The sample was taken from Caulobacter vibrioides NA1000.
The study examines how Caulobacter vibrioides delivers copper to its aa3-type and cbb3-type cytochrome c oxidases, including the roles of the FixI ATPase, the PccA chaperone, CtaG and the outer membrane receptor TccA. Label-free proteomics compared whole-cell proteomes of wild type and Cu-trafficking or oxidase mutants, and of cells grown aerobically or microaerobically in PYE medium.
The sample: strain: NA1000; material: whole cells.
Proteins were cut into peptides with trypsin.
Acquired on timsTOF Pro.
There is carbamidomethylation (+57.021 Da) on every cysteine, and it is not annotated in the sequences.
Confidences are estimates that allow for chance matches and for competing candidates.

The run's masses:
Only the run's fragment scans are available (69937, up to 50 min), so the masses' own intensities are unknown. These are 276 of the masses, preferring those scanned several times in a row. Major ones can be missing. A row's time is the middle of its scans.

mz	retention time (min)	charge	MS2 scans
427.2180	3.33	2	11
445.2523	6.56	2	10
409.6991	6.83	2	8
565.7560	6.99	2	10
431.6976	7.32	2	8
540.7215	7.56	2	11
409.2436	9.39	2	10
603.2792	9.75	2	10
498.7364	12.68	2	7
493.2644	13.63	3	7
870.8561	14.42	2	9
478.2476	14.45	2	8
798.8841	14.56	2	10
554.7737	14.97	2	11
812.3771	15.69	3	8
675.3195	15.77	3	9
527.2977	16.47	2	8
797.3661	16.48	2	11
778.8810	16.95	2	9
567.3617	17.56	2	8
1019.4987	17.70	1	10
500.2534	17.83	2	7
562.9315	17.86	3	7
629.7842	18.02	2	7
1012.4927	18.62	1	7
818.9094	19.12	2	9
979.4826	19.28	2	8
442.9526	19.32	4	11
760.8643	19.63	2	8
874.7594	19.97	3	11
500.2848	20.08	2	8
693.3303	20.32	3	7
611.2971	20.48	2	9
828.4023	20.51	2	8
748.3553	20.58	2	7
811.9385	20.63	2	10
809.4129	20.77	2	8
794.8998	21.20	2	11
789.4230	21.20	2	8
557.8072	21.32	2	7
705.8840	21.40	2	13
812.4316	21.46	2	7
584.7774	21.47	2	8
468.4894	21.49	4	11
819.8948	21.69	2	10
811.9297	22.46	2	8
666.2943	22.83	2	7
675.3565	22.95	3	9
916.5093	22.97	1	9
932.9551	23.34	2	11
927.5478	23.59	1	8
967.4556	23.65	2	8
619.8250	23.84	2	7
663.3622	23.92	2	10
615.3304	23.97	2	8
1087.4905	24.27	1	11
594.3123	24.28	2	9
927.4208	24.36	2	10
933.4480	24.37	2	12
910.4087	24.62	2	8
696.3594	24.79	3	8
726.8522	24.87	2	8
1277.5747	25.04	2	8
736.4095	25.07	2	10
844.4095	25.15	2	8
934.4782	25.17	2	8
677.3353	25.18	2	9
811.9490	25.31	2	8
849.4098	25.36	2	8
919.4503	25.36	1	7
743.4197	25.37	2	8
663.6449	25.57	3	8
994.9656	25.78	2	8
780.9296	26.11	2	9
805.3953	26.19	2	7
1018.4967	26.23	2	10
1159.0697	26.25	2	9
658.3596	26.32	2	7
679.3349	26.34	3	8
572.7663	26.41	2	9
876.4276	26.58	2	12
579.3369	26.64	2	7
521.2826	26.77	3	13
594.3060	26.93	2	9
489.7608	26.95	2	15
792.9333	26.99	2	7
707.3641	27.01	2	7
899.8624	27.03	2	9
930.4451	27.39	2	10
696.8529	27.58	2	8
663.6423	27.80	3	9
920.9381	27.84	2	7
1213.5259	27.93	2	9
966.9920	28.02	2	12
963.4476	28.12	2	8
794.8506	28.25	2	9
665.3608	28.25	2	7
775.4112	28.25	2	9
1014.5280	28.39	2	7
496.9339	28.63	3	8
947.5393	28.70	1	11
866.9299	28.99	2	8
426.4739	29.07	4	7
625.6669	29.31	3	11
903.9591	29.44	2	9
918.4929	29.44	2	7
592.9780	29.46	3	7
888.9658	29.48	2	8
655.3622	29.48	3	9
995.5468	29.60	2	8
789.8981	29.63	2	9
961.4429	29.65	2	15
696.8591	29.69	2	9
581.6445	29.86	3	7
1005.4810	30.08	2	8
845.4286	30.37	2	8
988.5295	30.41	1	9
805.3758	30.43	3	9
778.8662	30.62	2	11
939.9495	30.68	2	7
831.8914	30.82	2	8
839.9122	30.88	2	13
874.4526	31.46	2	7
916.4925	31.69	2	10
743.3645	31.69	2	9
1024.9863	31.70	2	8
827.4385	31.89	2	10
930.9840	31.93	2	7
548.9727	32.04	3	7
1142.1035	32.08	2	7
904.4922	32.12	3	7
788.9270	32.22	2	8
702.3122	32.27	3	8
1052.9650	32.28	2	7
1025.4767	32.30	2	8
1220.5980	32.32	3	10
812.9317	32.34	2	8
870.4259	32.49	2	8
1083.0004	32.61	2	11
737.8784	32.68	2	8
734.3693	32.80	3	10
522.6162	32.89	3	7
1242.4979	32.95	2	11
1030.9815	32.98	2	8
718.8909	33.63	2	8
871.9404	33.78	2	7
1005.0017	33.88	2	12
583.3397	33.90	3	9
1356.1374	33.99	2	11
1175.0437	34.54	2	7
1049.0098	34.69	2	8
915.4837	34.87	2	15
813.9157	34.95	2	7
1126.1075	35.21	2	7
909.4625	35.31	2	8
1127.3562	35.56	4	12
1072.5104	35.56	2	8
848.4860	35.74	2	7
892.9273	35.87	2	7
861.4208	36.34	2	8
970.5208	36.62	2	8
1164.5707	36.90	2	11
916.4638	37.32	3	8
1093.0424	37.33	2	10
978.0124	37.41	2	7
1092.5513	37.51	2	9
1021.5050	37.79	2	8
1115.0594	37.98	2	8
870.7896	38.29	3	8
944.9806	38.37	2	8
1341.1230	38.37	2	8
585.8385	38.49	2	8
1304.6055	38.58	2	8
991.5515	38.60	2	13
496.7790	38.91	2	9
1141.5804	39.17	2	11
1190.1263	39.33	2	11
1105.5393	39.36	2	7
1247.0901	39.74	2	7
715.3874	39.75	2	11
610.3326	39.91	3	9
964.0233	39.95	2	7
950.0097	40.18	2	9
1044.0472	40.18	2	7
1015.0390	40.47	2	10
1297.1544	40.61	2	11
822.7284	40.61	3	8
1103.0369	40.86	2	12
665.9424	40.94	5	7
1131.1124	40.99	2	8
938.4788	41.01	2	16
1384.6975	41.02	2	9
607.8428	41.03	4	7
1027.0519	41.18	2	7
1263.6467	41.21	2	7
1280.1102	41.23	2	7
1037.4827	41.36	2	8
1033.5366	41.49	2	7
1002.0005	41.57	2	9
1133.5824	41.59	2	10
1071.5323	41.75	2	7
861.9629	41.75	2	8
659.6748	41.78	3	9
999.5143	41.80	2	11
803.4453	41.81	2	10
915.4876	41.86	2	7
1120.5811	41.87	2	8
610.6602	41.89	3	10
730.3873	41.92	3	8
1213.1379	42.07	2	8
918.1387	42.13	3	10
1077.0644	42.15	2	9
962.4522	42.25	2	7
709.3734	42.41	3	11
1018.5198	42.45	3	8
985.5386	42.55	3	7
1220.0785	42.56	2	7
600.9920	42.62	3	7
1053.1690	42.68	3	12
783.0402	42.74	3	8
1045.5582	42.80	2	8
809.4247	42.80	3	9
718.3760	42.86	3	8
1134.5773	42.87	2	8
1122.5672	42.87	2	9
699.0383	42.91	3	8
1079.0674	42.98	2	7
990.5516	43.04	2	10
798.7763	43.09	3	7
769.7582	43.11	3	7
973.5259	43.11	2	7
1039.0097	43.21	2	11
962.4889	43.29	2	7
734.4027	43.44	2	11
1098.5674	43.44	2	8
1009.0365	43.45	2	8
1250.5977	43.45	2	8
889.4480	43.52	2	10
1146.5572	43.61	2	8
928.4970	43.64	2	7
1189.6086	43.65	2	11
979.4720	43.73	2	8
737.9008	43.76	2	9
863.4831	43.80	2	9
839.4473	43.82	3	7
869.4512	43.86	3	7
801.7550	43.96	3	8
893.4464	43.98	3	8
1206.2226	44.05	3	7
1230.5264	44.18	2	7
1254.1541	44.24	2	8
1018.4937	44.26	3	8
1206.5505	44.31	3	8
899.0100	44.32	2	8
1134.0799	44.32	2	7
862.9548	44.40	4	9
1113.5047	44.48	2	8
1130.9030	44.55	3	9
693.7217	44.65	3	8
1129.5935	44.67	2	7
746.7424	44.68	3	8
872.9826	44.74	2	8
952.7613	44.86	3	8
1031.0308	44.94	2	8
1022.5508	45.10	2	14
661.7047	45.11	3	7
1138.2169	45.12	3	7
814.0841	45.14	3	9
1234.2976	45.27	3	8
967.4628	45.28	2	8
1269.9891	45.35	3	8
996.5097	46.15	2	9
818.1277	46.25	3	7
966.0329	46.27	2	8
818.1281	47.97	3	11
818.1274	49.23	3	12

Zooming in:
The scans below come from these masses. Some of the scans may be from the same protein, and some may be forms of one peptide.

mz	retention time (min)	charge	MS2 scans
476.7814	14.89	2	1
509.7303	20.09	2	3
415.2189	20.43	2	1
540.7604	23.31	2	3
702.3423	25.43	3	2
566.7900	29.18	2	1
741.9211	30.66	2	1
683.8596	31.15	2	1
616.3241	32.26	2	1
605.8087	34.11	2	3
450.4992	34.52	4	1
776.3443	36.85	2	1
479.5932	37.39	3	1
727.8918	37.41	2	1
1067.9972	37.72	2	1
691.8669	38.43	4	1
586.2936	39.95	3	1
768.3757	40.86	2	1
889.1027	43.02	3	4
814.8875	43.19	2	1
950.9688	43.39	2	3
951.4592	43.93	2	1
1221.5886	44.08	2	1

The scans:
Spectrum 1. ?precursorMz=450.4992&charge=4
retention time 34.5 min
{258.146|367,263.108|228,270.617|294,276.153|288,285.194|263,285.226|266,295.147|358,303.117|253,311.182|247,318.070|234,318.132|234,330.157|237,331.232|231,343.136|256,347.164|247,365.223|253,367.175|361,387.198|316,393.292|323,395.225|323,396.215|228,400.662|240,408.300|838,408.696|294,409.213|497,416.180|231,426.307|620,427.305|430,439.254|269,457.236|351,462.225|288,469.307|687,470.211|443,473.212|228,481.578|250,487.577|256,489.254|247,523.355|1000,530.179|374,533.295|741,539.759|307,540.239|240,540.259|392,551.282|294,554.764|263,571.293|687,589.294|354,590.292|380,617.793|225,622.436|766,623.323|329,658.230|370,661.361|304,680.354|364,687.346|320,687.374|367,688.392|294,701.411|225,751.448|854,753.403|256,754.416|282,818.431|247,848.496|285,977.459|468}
First choice: ALKLPVVTCHFKEEK
Confidence: 90%
Other possibilities: none in contention
Peaks accounted for: 258.146: y2-H2O, 276.153: y2, 285.226: a3, 408.300: b4-H2O, 409.213: y6 2+, 426.307: b4, 523.355: b5, 533.295: y4, 539.759: y8 2+, 540.259: y8 2+ M+1, 589.294: y9 2+, 622.436: b6, 680.354: y5, 687.346: y11 2+, 818.431: b14-NH3 2+, 977.459: y7

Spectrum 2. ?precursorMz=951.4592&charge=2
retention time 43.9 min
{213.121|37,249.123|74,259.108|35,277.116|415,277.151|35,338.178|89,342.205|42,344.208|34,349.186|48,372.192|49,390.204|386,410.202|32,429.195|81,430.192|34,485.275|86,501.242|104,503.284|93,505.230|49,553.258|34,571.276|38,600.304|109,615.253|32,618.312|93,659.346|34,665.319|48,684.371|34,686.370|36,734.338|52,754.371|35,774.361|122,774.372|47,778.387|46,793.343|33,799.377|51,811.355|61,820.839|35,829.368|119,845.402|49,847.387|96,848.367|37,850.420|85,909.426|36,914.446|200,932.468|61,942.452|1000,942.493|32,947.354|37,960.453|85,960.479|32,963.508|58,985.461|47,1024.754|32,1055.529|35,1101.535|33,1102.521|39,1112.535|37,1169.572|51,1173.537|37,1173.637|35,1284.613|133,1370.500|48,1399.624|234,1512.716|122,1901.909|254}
First choice: EFILDN[Deamidated]GGLPACLYYR
Confidence: 99%
Other possibilities: none in contention
Peaks accounted for: 249.123: a2, 259.108: b2-H2O, 277.116: b2, 338.178: y2, 372.192: b3-H2O, 390.204: b3, 485.275: b4-H2O, 501.242: y3, 503.284: b4, 600.304: b5-H2O, 618.312: b5, 774.361: y5, 829.368: b8-H2O, 845.402: y6, 847.387: b8, 932.468: a9, 942.452: y7, 960.479: b9, 1055.529: y8, 1112.535: y9, 1169.572: y10, 1284.613: y11, 1399.624: y12, 1512.716: y13, 1901.909: prec

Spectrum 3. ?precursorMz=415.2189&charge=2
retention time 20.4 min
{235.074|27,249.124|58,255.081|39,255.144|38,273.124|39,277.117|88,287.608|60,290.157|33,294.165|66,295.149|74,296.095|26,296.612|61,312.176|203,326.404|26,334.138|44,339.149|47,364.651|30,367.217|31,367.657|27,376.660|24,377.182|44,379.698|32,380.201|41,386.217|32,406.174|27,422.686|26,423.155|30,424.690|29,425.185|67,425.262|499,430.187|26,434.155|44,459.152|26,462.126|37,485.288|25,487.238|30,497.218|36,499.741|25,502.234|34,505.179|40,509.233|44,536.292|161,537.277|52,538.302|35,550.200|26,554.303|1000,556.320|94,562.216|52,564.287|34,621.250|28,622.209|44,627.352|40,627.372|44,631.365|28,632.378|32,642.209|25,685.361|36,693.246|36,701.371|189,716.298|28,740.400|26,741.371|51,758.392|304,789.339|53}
First choice: AGFEIHR
Confidence: 99%
Other possibilities: none in contention
Peaks accounted for: 249.124: int(FE-CO), 277.117: int(FE), 294.165: y2-H2O, 295.149: y2-NH3, 312.176: y2, 334.138: int(GFE), 379.698: y6 2+, 425.262: y3, 536.292: y4-H2O, 537.277: y4-NH3, 554.303: y4, 701.371: y5, 741.371: y6-NH3, 758.392: y6

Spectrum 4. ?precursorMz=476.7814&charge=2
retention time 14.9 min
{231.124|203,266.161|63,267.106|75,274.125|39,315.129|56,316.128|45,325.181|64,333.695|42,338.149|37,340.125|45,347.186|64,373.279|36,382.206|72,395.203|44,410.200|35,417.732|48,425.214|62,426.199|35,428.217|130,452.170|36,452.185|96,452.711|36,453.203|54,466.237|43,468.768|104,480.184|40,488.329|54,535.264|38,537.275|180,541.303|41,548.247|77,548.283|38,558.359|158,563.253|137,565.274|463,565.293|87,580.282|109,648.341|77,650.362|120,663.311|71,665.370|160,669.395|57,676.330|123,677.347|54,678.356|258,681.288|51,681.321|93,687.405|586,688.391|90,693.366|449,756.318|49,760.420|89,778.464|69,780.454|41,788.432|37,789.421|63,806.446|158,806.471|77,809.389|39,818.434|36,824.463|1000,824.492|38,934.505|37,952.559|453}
First choice: KHEANLLK
Confidence: 99%
Other possibilities: none in contention
Peaks accounted for: 266.161: b2, 267.106: int(HE), 315.129: int(EAN), 347.186: b6 2+, 373.279: y3, 395.203: b3, 452.185: int(HEAN), 466.237: b4, 558.359: y5, 563.253: b5-NH3, 580.282: b5, 665.370: a6, 669.395: y6-H2O, 676.330: b6-NH3, 687.405: y6, 693.366: b6, 788.432: b7-H2O, 789.421: b7-NH3, 806.446: b7, 824.463: y7, 952.559: prec

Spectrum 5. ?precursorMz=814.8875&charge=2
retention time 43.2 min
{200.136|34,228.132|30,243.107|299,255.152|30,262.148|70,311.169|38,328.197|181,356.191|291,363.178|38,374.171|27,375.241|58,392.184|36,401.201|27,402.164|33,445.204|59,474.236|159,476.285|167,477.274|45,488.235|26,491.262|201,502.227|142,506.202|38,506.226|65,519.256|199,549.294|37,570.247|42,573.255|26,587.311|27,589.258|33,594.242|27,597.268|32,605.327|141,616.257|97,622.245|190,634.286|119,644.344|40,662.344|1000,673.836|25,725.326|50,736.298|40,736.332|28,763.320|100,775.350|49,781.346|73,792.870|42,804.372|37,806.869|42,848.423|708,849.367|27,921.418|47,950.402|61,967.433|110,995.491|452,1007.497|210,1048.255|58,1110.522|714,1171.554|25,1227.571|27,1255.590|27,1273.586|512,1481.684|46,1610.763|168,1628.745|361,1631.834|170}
First choice: GANLYDFWGETISR
Confidence: 99%
Other possibilities: none in contention
Peaks accounted for: 243.107: b3, 262.148: y2, 328.197: a4, 356.191: b4, 375.241: y3, 392.184: int(LYD), 401.201: int(GETI), 476.285: y4, 491.262: a5, 502.227: b5-NH3, 506.202: int(DFWG), 506.226: int(NLYD), 519.256: b5, 587.311: y5-H2O, 605.327: y5, 634.286: b6, 644.344: y6-H2O, 662.344: y6, 781.346: b7, 848.423: y7, 950.402: b8-NH3, 967.433: b8, 995.491: y8, 1110.522: y9, 1255.590: y10-H2O, 1273.586: y10

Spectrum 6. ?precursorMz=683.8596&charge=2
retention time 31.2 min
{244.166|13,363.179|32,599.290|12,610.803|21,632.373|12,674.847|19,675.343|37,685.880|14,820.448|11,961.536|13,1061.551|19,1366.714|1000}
First choice: RLVEITYEGMR
Confidence: 60%
Other possibilities: none in contention
Peaks accounted for: 363.179: y3, 674.847: prec-H2O 2+, 675.343: prec-NH3 2+, 1061.551: b9, 1366.714: prec

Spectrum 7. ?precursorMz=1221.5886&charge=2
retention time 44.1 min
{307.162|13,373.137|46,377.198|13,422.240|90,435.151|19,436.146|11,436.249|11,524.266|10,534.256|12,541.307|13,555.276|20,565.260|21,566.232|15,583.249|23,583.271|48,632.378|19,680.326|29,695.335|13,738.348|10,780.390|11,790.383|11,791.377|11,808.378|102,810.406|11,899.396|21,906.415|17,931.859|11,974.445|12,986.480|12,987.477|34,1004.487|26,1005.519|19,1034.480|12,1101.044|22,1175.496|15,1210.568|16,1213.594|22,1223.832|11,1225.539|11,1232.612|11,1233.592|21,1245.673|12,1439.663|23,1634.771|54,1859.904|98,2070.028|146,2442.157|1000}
First choice: ENEPLPGAPVPMPTISGACFAMR
Confidence: 90%
Other possibilities: none in contention
Peaks accounted for: 373.137: b3, 377.198: y3, 422.240: int(PGAPV), 524.266: y4, 555.276: a5, 565.260: b5-H2O, 583.271: b5, 680.326: b6, 780.390: a8, 790.383: b8-H2O, 808.378: b8, 899.396: y8, 986.480: b10-H2O, 987.477: b10-NH3, 1004.487: b10, 1210.568: y11, 1232.612: b12, 1634.771: y15, 1859.904: y18, 2070.028: y20, 2442.157: prec

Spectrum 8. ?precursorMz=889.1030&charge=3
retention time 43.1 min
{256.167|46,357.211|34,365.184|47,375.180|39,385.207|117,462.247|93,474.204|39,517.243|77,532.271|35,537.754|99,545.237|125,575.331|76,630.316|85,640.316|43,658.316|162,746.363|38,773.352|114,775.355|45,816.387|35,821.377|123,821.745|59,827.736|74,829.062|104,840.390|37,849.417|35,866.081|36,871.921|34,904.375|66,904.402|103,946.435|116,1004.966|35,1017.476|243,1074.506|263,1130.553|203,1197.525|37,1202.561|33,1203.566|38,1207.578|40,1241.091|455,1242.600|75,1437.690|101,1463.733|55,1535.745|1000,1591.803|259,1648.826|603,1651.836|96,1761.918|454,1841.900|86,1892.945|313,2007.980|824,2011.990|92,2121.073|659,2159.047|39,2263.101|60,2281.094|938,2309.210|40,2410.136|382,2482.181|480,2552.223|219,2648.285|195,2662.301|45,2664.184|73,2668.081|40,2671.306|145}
First choice: LAAECLDMLIPHVQPGVSSDELDR
Confidence: 99%
Other possibilities: none in contention
Peaks accounted for: 256.167: b3, 357.211: a4, 385.207: b4, 462.247: int(PHVQ), 474.204: int(AECL), 517.243: a5, 532.271: y4, 537.754: y10 2+, 545.237: b5, 640.316: b6-H2O, 658.316: b6, 773.352: b7, 821.377: y7, 827.736: y22 3+, 904.402: b8, 1017.476: b9, 1074.506: y10, 1130.553: b10, 1202.561: y11, 1203.566: y11 M+1, 1241.091: y22 2+, 1463.733: b13, 1535.745: y14, 1591.803: b14, 1648.826: y15, 1761.918: y16, 1892.945: y17, 2007.980: y18, 2121.073: y19, 2263.101: b21, 2281.094: y20, 2410.136: y21, 2552.223: y23

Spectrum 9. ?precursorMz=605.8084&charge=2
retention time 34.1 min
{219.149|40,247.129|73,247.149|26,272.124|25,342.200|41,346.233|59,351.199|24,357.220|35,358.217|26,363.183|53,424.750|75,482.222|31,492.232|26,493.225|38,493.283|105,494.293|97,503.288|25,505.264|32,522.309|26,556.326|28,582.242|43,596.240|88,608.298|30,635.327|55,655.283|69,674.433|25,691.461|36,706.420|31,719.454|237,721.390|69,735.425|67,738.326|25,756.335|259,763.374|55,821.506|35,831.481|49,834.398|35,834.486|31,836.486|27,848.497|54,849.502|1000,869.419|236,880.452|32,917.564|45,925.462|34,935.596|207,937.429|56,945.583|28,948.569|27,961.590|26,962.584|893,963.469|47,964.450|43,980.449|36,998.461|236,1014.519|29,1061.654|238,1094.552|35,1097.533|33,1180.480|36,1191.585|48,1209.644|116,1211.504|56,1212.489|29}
First choice: LVEITYEGMR
Confidence: 99%
Other possibilities: none in contention
Peaks accounted for: 342.200: b3, 363.183: y3, 492.232: y4, 556.326: b5, 655.283: y5, 738.326: y6-H2O, 756.335: y6, 869.419: y7, 980.449: y8-H2O, 998.461: y8, 1097.533: y9

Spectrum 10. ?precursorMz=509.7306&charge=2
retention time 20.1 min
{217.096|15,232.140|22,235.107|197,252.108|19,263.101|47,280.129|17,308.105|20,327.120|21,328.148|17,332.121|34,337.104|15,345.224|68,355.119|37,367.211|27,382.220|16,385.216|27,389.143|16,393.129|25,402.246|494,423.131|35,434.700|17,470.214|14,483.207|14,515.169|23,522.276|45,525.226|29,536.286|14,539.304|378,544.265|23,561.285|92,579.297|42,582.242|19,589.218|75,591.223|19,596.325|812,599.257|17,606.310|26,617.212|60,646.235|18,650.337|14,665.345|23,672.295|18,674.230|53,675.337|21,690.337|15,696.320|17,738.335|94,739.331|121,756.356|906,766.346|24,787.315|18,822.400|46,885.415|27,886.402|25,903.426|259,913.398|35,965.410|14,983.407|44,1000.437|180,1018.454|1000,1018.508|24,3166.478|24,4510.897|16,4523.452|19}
First choice: DFCGHGLGR
Confidence: 99%
Other possibilities: none in contention
Peaks accounted for: 232.140: y2, 235.107: a2, 252.108: int(GHG), 263.101: b2, 308.105: int(FC), 345.224: y3, 355.119: int(CGH), 385.216: y4-NH3, 402.246: y4, 423.131: b3, 522.276: y5-NH3, 539.304: y5, 579.297: y6-NH3, 589.218: a5, 596.325: y6, 617.212: b5, 646.235: a6, 674.230: b6, 739.331: y7-NH3, 756.356: y7, 787.315: b7, 886.402: y8-NH3, 903.426: y8, 1018.454: prec

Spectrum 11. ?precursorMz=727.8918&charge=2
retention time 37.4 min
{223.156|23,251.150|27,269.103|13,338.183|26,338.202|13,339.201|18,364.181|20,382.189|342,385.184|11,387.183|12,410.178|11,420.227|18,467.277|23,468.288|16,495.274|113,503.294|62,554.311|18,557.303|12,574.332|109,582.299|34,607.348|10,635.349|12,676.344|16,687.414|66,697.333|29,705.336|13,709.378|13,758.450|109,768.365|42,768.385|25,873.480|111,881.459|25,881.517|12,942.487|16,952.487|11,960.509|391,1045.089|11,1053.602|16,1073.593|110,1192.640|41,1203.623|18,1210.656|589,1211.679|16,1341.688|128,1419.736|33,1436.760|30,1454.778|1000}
First choice: LMHISDALATLNR
Confidence: 99%
Other possibilities: none in contention
Peaks accounted for: 223.156: int(HI-CO), 251.150: int(HI), 338.183: int(HIS), 364.181: b3-H2O, 382.189: b3, 467.277: a4, 495.274: b4, 503.294: y4, 554.311: a5, 557.303: y5-NH3, 574.332: y5, 582.299: b5, 687.414: y6, 697.333: b6, 758.450: y7, 768.365: b7, 873.480: y8, 881.459: b8, 942.487: y9-H2O, 952.487: b9, 960.509: y9, 1073.593: y10, 1192.640: y11-H2O, 1210.656: y11, 1341.688: y12, 1454.778: prec

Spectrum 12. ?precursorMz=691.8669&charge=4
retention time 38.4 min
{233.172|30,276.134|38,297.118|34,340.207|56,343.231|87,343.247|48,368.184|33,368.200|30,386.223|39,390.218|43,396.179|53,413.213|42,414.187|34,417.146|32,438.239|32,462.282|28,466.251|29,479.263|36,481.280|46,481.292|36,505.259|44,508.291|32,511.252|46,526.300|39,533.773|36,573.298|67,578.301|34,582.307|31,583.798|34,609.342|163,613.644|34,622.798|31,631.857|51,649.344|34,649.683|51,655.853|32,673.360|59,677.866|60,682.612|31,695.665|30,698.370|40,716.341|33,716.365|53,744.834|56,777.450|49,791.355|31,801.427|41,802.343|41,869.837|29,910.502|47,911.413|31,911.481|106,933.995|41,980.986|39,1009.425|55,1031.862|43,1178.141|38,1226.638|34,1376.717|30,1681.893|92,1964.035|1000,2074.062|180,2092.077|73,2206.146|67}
First choice: AGGQVLFQPNAEVVHLGHTSLEHPVK
Confidence: 90%
Other possibilities: none in contention
Peaks accounted for: 276.134: int(FQ), 297.118: b4-NH3, 343.231: y3, 413.213: b5, 462.282: y4-H2O, 508.291: b6-H2O, 511.252: int(PNAEV), 526.300: b6, 609.342: y5, 673.360: b7, 677.866: y12 2+, 801.427: b8, 910.502: y8, 933.995: y17 2+, 1681.893: y15, 1964.035: y18, 2074.062: y19-H2O, 2092.077: y19

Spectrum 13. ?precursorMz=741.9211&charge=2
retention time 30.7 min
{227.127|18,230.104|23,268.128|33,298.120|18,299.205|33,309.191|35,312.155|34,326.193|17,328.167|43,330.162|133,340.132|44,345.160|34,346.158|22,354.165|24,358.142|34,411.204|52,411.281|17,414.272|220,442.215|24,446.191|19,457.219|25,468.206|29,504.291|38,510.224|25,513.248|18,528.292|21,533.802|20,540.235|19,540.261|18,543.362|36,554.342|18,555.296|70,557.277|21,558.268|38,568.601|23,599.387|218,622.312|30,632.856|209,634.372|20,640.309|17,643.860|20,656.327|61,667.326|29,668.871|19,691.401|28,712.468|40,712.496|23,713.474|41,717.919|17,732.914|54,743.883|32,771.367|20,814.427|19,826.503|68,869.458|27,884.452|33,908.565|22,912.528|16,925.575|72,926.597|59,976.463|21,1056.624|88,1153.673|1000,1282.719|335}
First choice: TVEPMVNLGKPAVK
Confidence: 99%
Other possibilities: none in contention
Peaks accounted for: 299.205: y3-H2O, 312.155: b3-H2O, 328.167: int(PMV), 330.162: b3, 340.132: int(EPM-H2O), 345.160: int(MVN), 358.142: int(EPM), 414.272: y4, 442.215: int(PMVN), 555.296: int(PMVNL), 558.268: b5, 599.387: y6, 632.856: y12-H2O 2+, 668.871: b13 2+, 691.401: y13 2+, 712.468: y7, 732.914: prec-H2O 2+, 771.367: b7, 826.503: y8, 884.452: b8, 908.565: y9-NH3, 925.575: y9, 1056.624: y10, 1153.673: y11, 1282.719: y12

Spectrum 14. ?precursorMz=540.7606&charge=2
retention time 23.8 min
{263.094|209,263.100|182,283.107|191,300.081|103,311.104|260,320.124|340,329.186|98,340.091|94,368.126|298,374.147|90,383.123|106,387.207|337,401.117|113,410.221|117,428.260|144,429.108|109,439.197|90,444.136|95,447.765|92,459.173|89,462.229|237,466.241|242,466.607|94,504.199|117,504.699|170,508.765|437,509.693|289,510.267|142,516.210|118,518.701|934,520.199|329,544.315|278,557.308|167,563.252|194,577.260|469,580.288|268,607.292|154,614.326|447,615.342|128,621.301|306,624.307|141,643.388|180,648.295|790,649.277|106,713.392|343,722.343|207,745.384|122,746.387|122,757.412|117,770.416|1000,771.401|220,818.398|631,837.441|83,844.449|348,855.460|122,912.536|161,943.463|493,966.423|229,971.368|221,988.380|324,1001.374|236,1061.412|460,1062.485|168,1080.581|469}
First choice: M[Oxidation]YGVGEVGPR
Confidence: 99%
Other possibilities: none in contention
Peaks accounted for: 283.107: a2, 311.104: b2, 368.126: b3, 428.260: y4, 557.308: y5, 614.326: y6, 713.392: y7, 770.416: y8

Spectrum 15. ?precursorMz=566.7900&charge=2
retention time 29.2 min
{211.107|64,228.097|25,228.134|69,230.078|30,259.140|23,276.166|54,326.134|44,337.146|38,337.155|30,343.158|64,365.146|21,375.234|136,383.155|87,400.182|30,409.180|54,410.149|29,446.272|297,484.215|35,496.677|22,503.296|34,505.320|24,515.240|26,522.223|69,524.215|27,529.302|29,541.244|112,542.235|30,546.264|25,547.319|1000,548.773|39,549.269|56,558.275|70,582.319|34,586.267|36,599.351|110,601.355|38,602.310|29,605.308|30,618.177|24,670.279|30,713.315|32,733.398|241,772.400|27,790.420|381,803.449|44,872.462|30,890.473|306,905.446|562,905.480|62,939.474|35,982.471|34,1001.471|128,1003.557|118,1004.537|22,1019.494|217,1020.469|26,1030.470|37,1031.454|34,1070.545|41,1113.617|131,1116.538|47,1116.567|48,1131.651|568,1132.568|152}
First choice: LNDGWTAVTR
Confidence: 99%
Other possibilities: none in contention
Peaks accounted for: 211.107: b2-NH3, 228.134: b2, 230.078: int(ND), 259.140: y2-NH3, 276.166: y2, 326.134: b3-NH3, 343.158: b3, 375.234: y3, 383.155: b4-NH3, 400.182: b4, 446.272: y4, 547.319: y5, 558.275: prec-NH3 2+, 586.267: b5, 670.279: b6-NH3, 733.398: y6, 790.420: y7, 905.446: y8, 1001.471: y9-H2O, 1019.494: y9, 1132.568: prec

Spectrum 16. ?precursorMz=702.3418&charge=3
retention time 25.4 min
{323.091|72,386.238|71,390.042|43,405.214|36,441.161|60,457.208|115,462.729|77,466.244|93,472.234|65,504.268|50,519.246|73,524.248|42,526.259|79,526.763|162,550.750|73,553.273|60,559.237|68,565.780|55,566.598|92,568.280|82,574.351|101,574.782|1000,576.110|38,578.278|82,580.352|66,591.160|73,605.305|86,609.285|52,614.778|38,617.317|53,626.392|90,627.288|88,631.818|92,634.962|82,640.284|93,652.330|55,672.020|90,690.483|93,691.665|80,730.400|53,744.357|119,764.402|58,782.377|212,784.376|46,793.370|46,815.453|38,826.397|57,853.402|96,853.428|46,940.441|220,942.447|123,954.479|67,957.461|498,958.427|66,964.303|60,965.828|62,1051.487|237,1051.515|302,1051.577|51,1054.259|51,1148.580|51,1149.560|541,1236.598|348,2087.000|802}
First choice: GKVTDVENNPPTAYDETVR
Confidence: 90%
Other possibilities: none in contention
Peaks accounted for: 386.238: b4, 504.268: y4, 519.246: b10-NH3 2+, 526.259: y9 2+, 565.780: y10-H2O 2+, 574.782: y10 2+, 782.377: y6, 826.397: b8-NH3, 853.402: y7, 940.441: b9-NH3, 957.461: b9, 1051.515: y9, 1148.580: y10

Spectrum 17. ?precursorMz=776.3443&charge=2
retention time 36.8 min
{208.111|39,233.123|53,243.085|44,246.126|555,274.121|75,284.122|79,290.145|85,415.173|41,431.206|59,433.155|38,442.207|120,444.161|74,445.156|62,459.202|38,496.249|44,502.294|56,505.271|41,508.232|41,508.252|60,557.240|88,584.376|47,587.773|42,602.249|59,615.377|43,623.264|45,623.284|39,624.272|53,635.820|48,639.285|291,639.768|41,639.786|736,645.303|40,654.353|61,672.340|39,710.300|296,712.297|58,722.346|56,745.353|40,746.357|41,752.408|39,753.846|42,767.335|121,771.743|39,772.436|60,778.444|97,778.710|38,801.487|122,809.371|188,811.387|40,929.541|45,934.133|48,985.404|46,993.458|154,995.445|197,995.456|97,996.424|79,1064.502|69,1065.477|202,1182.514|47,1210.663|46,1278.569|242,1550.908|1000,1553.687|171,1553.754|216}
First choice: CLPDAWVSDTEMK
Confidence: 99%
Other possibilities: none in contention
Peaks accounted for: 246.126: a2, 274.121: b2, 284.122: int(PDA), 433.155: int(SDTE), 508.252: y4, 557.240: b5, 623.264: y5, 639.786: y11 2+, 710.300: y6, 767.335: prec-H2O 2+, 809.371: y7, 995.445: y8, 1278.569: y11

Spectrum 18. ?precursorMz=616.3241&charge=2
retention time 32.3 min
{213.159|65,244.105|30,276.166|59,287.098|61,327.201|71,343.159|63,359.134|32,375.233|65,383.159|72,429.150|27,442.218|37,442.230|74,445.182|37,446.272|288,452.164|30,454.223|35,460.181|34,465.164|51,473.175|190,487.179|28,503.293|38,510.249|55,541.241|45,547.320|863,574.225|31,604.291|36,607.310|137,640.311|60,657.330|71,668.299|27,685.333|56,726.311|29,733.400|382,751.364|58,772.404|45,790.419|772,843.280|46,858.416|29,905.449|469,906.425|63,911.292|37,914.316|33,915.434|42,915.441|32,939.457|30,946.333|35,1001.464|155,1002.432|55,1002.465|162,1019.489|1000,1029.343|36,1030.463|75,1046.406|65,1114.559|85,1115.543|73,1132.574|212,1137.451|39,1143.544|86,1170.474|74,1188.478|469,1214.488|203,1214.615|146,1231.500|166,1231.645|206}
Against scan 15, the neutral mass is about 99.07 Da heavier. Shared peaks include that scan's y2, y3, y4, y5, y6, y7, y8 and y9. Shifted by that mass: that scan's b2 to 327.201 (b3 here), b3 to 442.230 (b4 here), b5 to 685.333 (b6 here).
First choice: VLNDGWTAVTR
Confidence: 99%
Other possibilities: none in contention
Peaks accounted for: 213.159: b2, 276.166: y2, 287.098: int(NDG), 327.201: b3, 343.159: int(LND), 359.134: int(DGW), 375.233: y3, 442.230: b4, 446.272: y4, 460.181: int(DGWT), 473.175: int(NDGW), 510.249: y9 2+, 547.320: y5, 668.299: b6-NH3, 685.333: b6, 733.400: y6, 772.404: y7-H2O, 790.419: y7, 905.449: y8, 939.457: b9-NH3, 1002.465: y9-NH3, 1019.489: y9, 1114.559: y10-H2O, 1115.543: y10-NH3, 1132.574: y10, 1231.645: prec

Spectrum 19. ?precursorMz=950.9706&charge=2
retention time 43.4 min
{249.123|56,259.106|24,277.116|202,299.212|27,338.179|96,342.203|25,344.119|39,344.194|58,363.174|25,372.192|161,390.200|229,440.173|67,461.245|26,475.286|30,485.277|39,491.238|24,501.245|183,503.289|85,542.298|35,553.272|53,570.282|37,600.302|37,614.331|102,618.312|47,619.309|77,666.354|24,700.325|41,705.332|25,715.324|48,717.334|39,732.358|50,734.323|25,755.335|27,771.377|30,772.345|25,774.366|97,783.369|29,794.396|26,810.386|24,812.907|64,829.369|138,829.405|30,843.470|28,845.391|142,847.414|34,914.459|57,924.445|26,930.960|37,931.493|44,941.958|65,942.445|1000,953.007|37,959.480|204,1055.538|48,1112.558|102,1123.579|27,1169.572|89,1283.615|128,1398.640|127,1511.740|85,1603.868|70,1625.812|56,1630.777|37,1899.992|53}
Against scan 2, this peptide measures about 0.98 Da lighter. Recurring here: that scan's y2, y3, y5, y6, y7, y8, y9 and y10. Shifted by that mass: scan 2's y11 to 1283.615, y12 to 1398.640, y13 to 1511.740.
First choice: EFILDNGGLPACLYYR
Confidence: 99%
Other possibilities: none in contention
Peaks accounted for: 249.123: a2, 259.106: b2-H2O, 277.116: b2, 338.179: y2, 342.203: int(ILD), 344.119: int(DNGG), 372.192: b3-H2O, 390.200: b3, 475.286: a4, 485.277: b4-H2O, 501.245: y3, 503.289: b4, 600.302: b5-H2O, 614.331: y4, 618.312: b5, 715.324: b6-NH3, 732.358: b6, 771.377: b7-H2O, 772.345: b7-NH3, 774.366: y5, 812.907: y14 2+, 829.369: b8-NH3, 845.391: y6, 941.958: prec-H2O 2+, 942.445: y7, 959.480: b9, 1055.538: y8, 1112.558: y9, 1169.572: y10, 1283.615: y11, 1398.640: y12, 1511.740: y13

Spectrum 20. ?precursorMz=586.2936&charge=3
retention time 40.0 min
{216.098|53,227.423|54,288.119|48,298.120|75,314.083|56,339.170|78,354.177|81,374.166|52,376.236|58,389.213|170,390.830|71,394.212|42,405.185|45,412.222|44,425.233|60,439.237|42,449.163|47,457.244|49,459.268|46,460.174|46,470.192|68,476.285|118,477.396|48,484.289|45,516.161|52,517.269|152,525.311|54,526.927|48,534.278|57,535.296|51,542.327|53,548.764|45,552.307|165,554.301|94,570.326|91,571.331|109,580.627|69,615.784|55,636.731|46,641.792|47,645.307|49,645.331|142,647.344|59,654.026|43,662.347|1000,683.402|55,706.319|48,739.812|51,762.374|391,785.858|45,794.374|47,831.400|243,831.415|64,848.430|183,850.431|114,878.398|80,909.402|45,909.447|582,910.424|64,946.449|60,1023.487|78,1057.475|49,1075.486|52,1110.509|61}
Compared with scan 5, the neutral mass is about 128.10 Da heavier. Recurring here: that scan's y4, y6, y7 and y9. Moved by the same mass: that scan's b4 to 484.289 (b5 here), b5 to 647.344 (b6 here), b6 to 762.374 (b7 here), b7 to 909.447 (b8 here).
First choice: KGANLYDFWGETISR
Confidence: 90%
Other possibilities: none in contention
Peaks accounted for: 288.119: int(GET), 354.177: b4-NH3, 476.285: y4, 484.289: b5, 580.627: prec-NH3 3+, 645.331: y6-NH3, 647.344: b6, 662.347: y6, 762.374: b7, 831.400: y7-NH3, 848.430: y7, 909.447: b8, 1110.509: y9

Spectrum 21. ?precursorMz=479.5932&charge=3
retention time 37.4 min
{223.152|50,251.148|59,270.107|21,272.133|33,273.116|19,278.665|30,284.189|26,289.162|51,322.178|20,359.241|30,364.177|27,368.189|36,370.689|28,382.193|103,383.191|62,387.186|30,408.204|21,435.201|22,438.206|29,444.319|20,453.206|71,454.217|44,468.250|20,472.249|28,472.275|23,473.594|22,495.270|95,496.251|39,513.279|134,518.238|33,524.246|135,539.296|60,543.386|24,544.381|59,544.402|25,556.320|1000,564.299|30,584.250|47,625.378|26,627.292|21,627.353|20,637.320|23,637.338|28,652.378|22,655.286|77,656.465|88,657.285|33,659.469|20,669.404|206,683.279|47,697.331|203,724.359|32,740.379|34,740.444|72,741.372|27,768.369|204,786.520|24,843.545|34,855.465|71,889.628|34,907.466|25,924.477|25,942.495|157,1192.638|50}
Relative to scan 11, this peptide measures about 18.01 Da lighter. The peaks in common include that scan's b3, b4, b6 and b7. Moved by the same mass: scan 11's y5 to 556.320, y6 to 669.404, y7 to 740.444, y8 to 855.465, y9 to 942.495.
First choice: LMHISDALAT[Dehydrated]LNR
Confidence: 85%
Other possibilities: none in contention
Peaks accounted for: 251.148: int(HI), 272.133: y2-NH3, 278.665: y5 2+, 289.162: y2, 364.177: b3-H2O, 382.193: b3, 387.186: int(ISDA), 453.206: int(HISD), 468.250: y4-NH3, 473.594: prec-H2O 3+, 495.270: b4, 539.296: y5-NH3, 556.320: y5, 564.299: b5-H2O, 652.378: y6-NH3, 669.404: y6, 697.331: b6, 740.379: a7, 740.444: y7, 768.369: b7, 855.465: y8, 924.477: y9-H2O, 942.495: y9, 1192.638: y11

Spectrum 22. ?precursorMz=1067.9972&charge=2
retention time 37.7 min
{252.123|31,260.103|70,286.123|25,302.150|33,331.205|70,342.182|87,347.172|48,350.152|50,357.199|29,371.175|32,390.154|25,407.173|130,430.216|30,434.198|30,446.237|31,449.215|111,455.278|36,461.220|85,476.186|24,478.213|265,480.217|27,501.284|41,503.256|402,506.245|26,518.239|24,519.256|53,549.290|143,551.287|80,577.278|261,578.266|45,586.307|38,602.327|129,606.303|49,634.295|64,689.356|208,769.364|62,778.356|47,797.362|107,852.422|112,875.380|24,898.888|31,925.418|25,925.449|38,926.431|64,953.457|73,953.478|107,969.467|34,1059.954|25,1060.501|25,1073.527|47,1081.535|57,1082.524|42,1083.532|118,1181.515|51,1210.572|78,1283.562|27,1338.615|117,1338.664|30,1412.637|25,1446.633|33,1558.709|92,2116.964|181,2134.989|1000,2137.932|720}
First choice: GAMFAVGYQEQTYSVGDVGR
Confidence: 99%
Other possibilities: none in contention
Peaks accounted for: 260.103: b3, 331.205: y3, 350.152: int(AMF), 407.173: b4, 446.237: y4, 478.213: b5, 503.256: y5, 577.278: b6, 602.327: y6, 606.303: a7, 634.295: b7, 689.356: y7, 769.364: a8, 797.362: b8, 852.422: y8, 925.418: b9, 953.478: y9, 1081.535: y10, 1210.572: y11, 1283.562: b12, 1338.615: y12, 1446.633: b13, 1558.709: y14, 2134.989: prec

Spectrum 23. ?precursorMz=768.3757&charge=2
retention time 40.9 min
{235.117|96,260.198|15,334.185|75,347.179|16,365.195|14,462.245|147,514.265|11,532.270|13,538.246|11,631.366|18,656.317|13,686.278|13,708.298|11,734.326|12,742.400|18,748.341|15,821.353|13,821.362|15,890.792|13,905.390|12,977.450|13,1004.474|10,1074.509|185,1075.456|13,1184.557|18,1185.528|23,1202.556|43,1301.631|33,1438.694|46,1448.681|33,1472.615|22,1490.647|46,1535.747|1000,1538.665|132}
Relative to scan 8, this peptide measures about 1129.55 Da lighter. Recurring here: scan 8's y4, y7, y10 and y11. Moved by the same mass: scan 8's b13 to 334.185 (b3 here), b14 to 462.245 (b4 here).
First choice: PHVQPGVSSDELDR
Confidence: 99%
Other possibilities: none in contention
Peaks accounted for: 235.117: b2, 334.185: b3, 365.195: int(HVQ), 462.245: b4, 514.265: y4-H2O, 532.270: y4, 734.326: y6, 821.362: y7, 977.450: y9, 1004.474: b10, 1074.509: y10, 1184.557: y11-H2O, 1185.528: y11-NH3, 1202.556: y11, 1301.631: y12, 1438.694: y13, 1535.747: prec

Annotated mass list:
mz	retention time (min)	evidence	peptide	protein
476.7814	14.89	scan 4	KHEANLLK	Lipoprotein (A0A0H3CCJ3)
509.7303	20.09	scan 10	DFCGHGLGR	map
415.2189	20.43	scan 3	AGFEIHR	Rhamnosyl transferase (A0A0H3C6Z5)
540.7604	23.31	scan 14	M[Oxidation]YGVGEVGPR	map
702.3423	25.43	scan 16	GKVTDVENNPPTAYDETVR	Lipoprotein (A0A0H3CCJ3)
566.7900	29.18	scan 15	LNDGWTAVTR	map
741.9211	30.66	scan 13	TVEPMVNLGKPAVK	map
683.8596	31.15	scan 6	RLVEITYEGMR (uncertain)	map, if the peptide is right
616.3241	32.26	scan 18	VLNDGWTAVTR	map
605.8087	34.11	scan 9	LVEITYEGMR	map
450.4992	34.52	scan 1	ALKLPVVTCHFKEEK	CCNA_03496
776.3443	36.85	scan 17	CLPDAWVSDTEMK	Lipoprotein (A0A0H3CCJ3)
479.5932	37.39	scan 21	LMHISDALAT[Dehydrated]LNR	CCNA_03496
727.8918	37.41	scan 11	LMHISDALATLNR	CCNA_03496
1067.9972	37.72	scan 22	GAMFAVGYQEQTYSVGDVGR	Lipoprotein (A0A0H3CCJ3)
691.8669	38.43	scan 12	AGGQVLFQPNAEVVHLGHTSLEHPVK	Rhamnosyl transferase (A0A0H3C6Z5)
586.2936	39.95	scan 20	KGANLYDFWGETISR	CCNA_03496
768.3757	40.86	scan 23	PHVQPGVSSDELDR	map
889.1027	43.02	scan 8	LAAECLDMLIPHVQPGVSSDELDR	map
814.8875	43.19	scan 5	GANLYDFWGETISR	CCNA_03496
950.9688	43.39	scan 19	EFILDNGGLPACLYYR	map
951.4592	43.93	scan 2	EFILDN[Deamidated]GGLPACLYYR	map
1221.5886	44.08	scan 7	ENEPLPGAPVPMPTISGACFAMR	Rhamnosyl transferase (A0A0H3C6Z5)

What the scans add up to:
- Scans 1, 5, 11, 20 and 21: 4 peptides of UPF0246 protein CCNA_03496 (CCNA_03496, B8H5B6). These scans cover residues 49-61, 137-151 and 181-195 of its 255 residues.
- Scans 2, 8, 9, 10, 13, 14, 15, 18, 19 and 23: 9 peptides of Methionine aminopeptidase (map, A0A0H3C9X3). These scans cover residues 35-58, 62-77, 125-134, 138-147, 180-188 and 215-239 of its 276 residues. Scan 6 may belong here too.
- Scans 3, 7 and 12: 3 peptides of Rhamnosyl transferase (CCNA_00497, A0A0H3C6Z5). These scans cover residues 173-202 and 232-257 of its 308 residues.
- Scans 4, 16, 17 and 22: 4 peptides of Lipoprotein (CCNA_03167, A0A0H3CCJ3). These scans cover residues 69-76, 163-182, 204-216 and 258-276 of its 284 residues.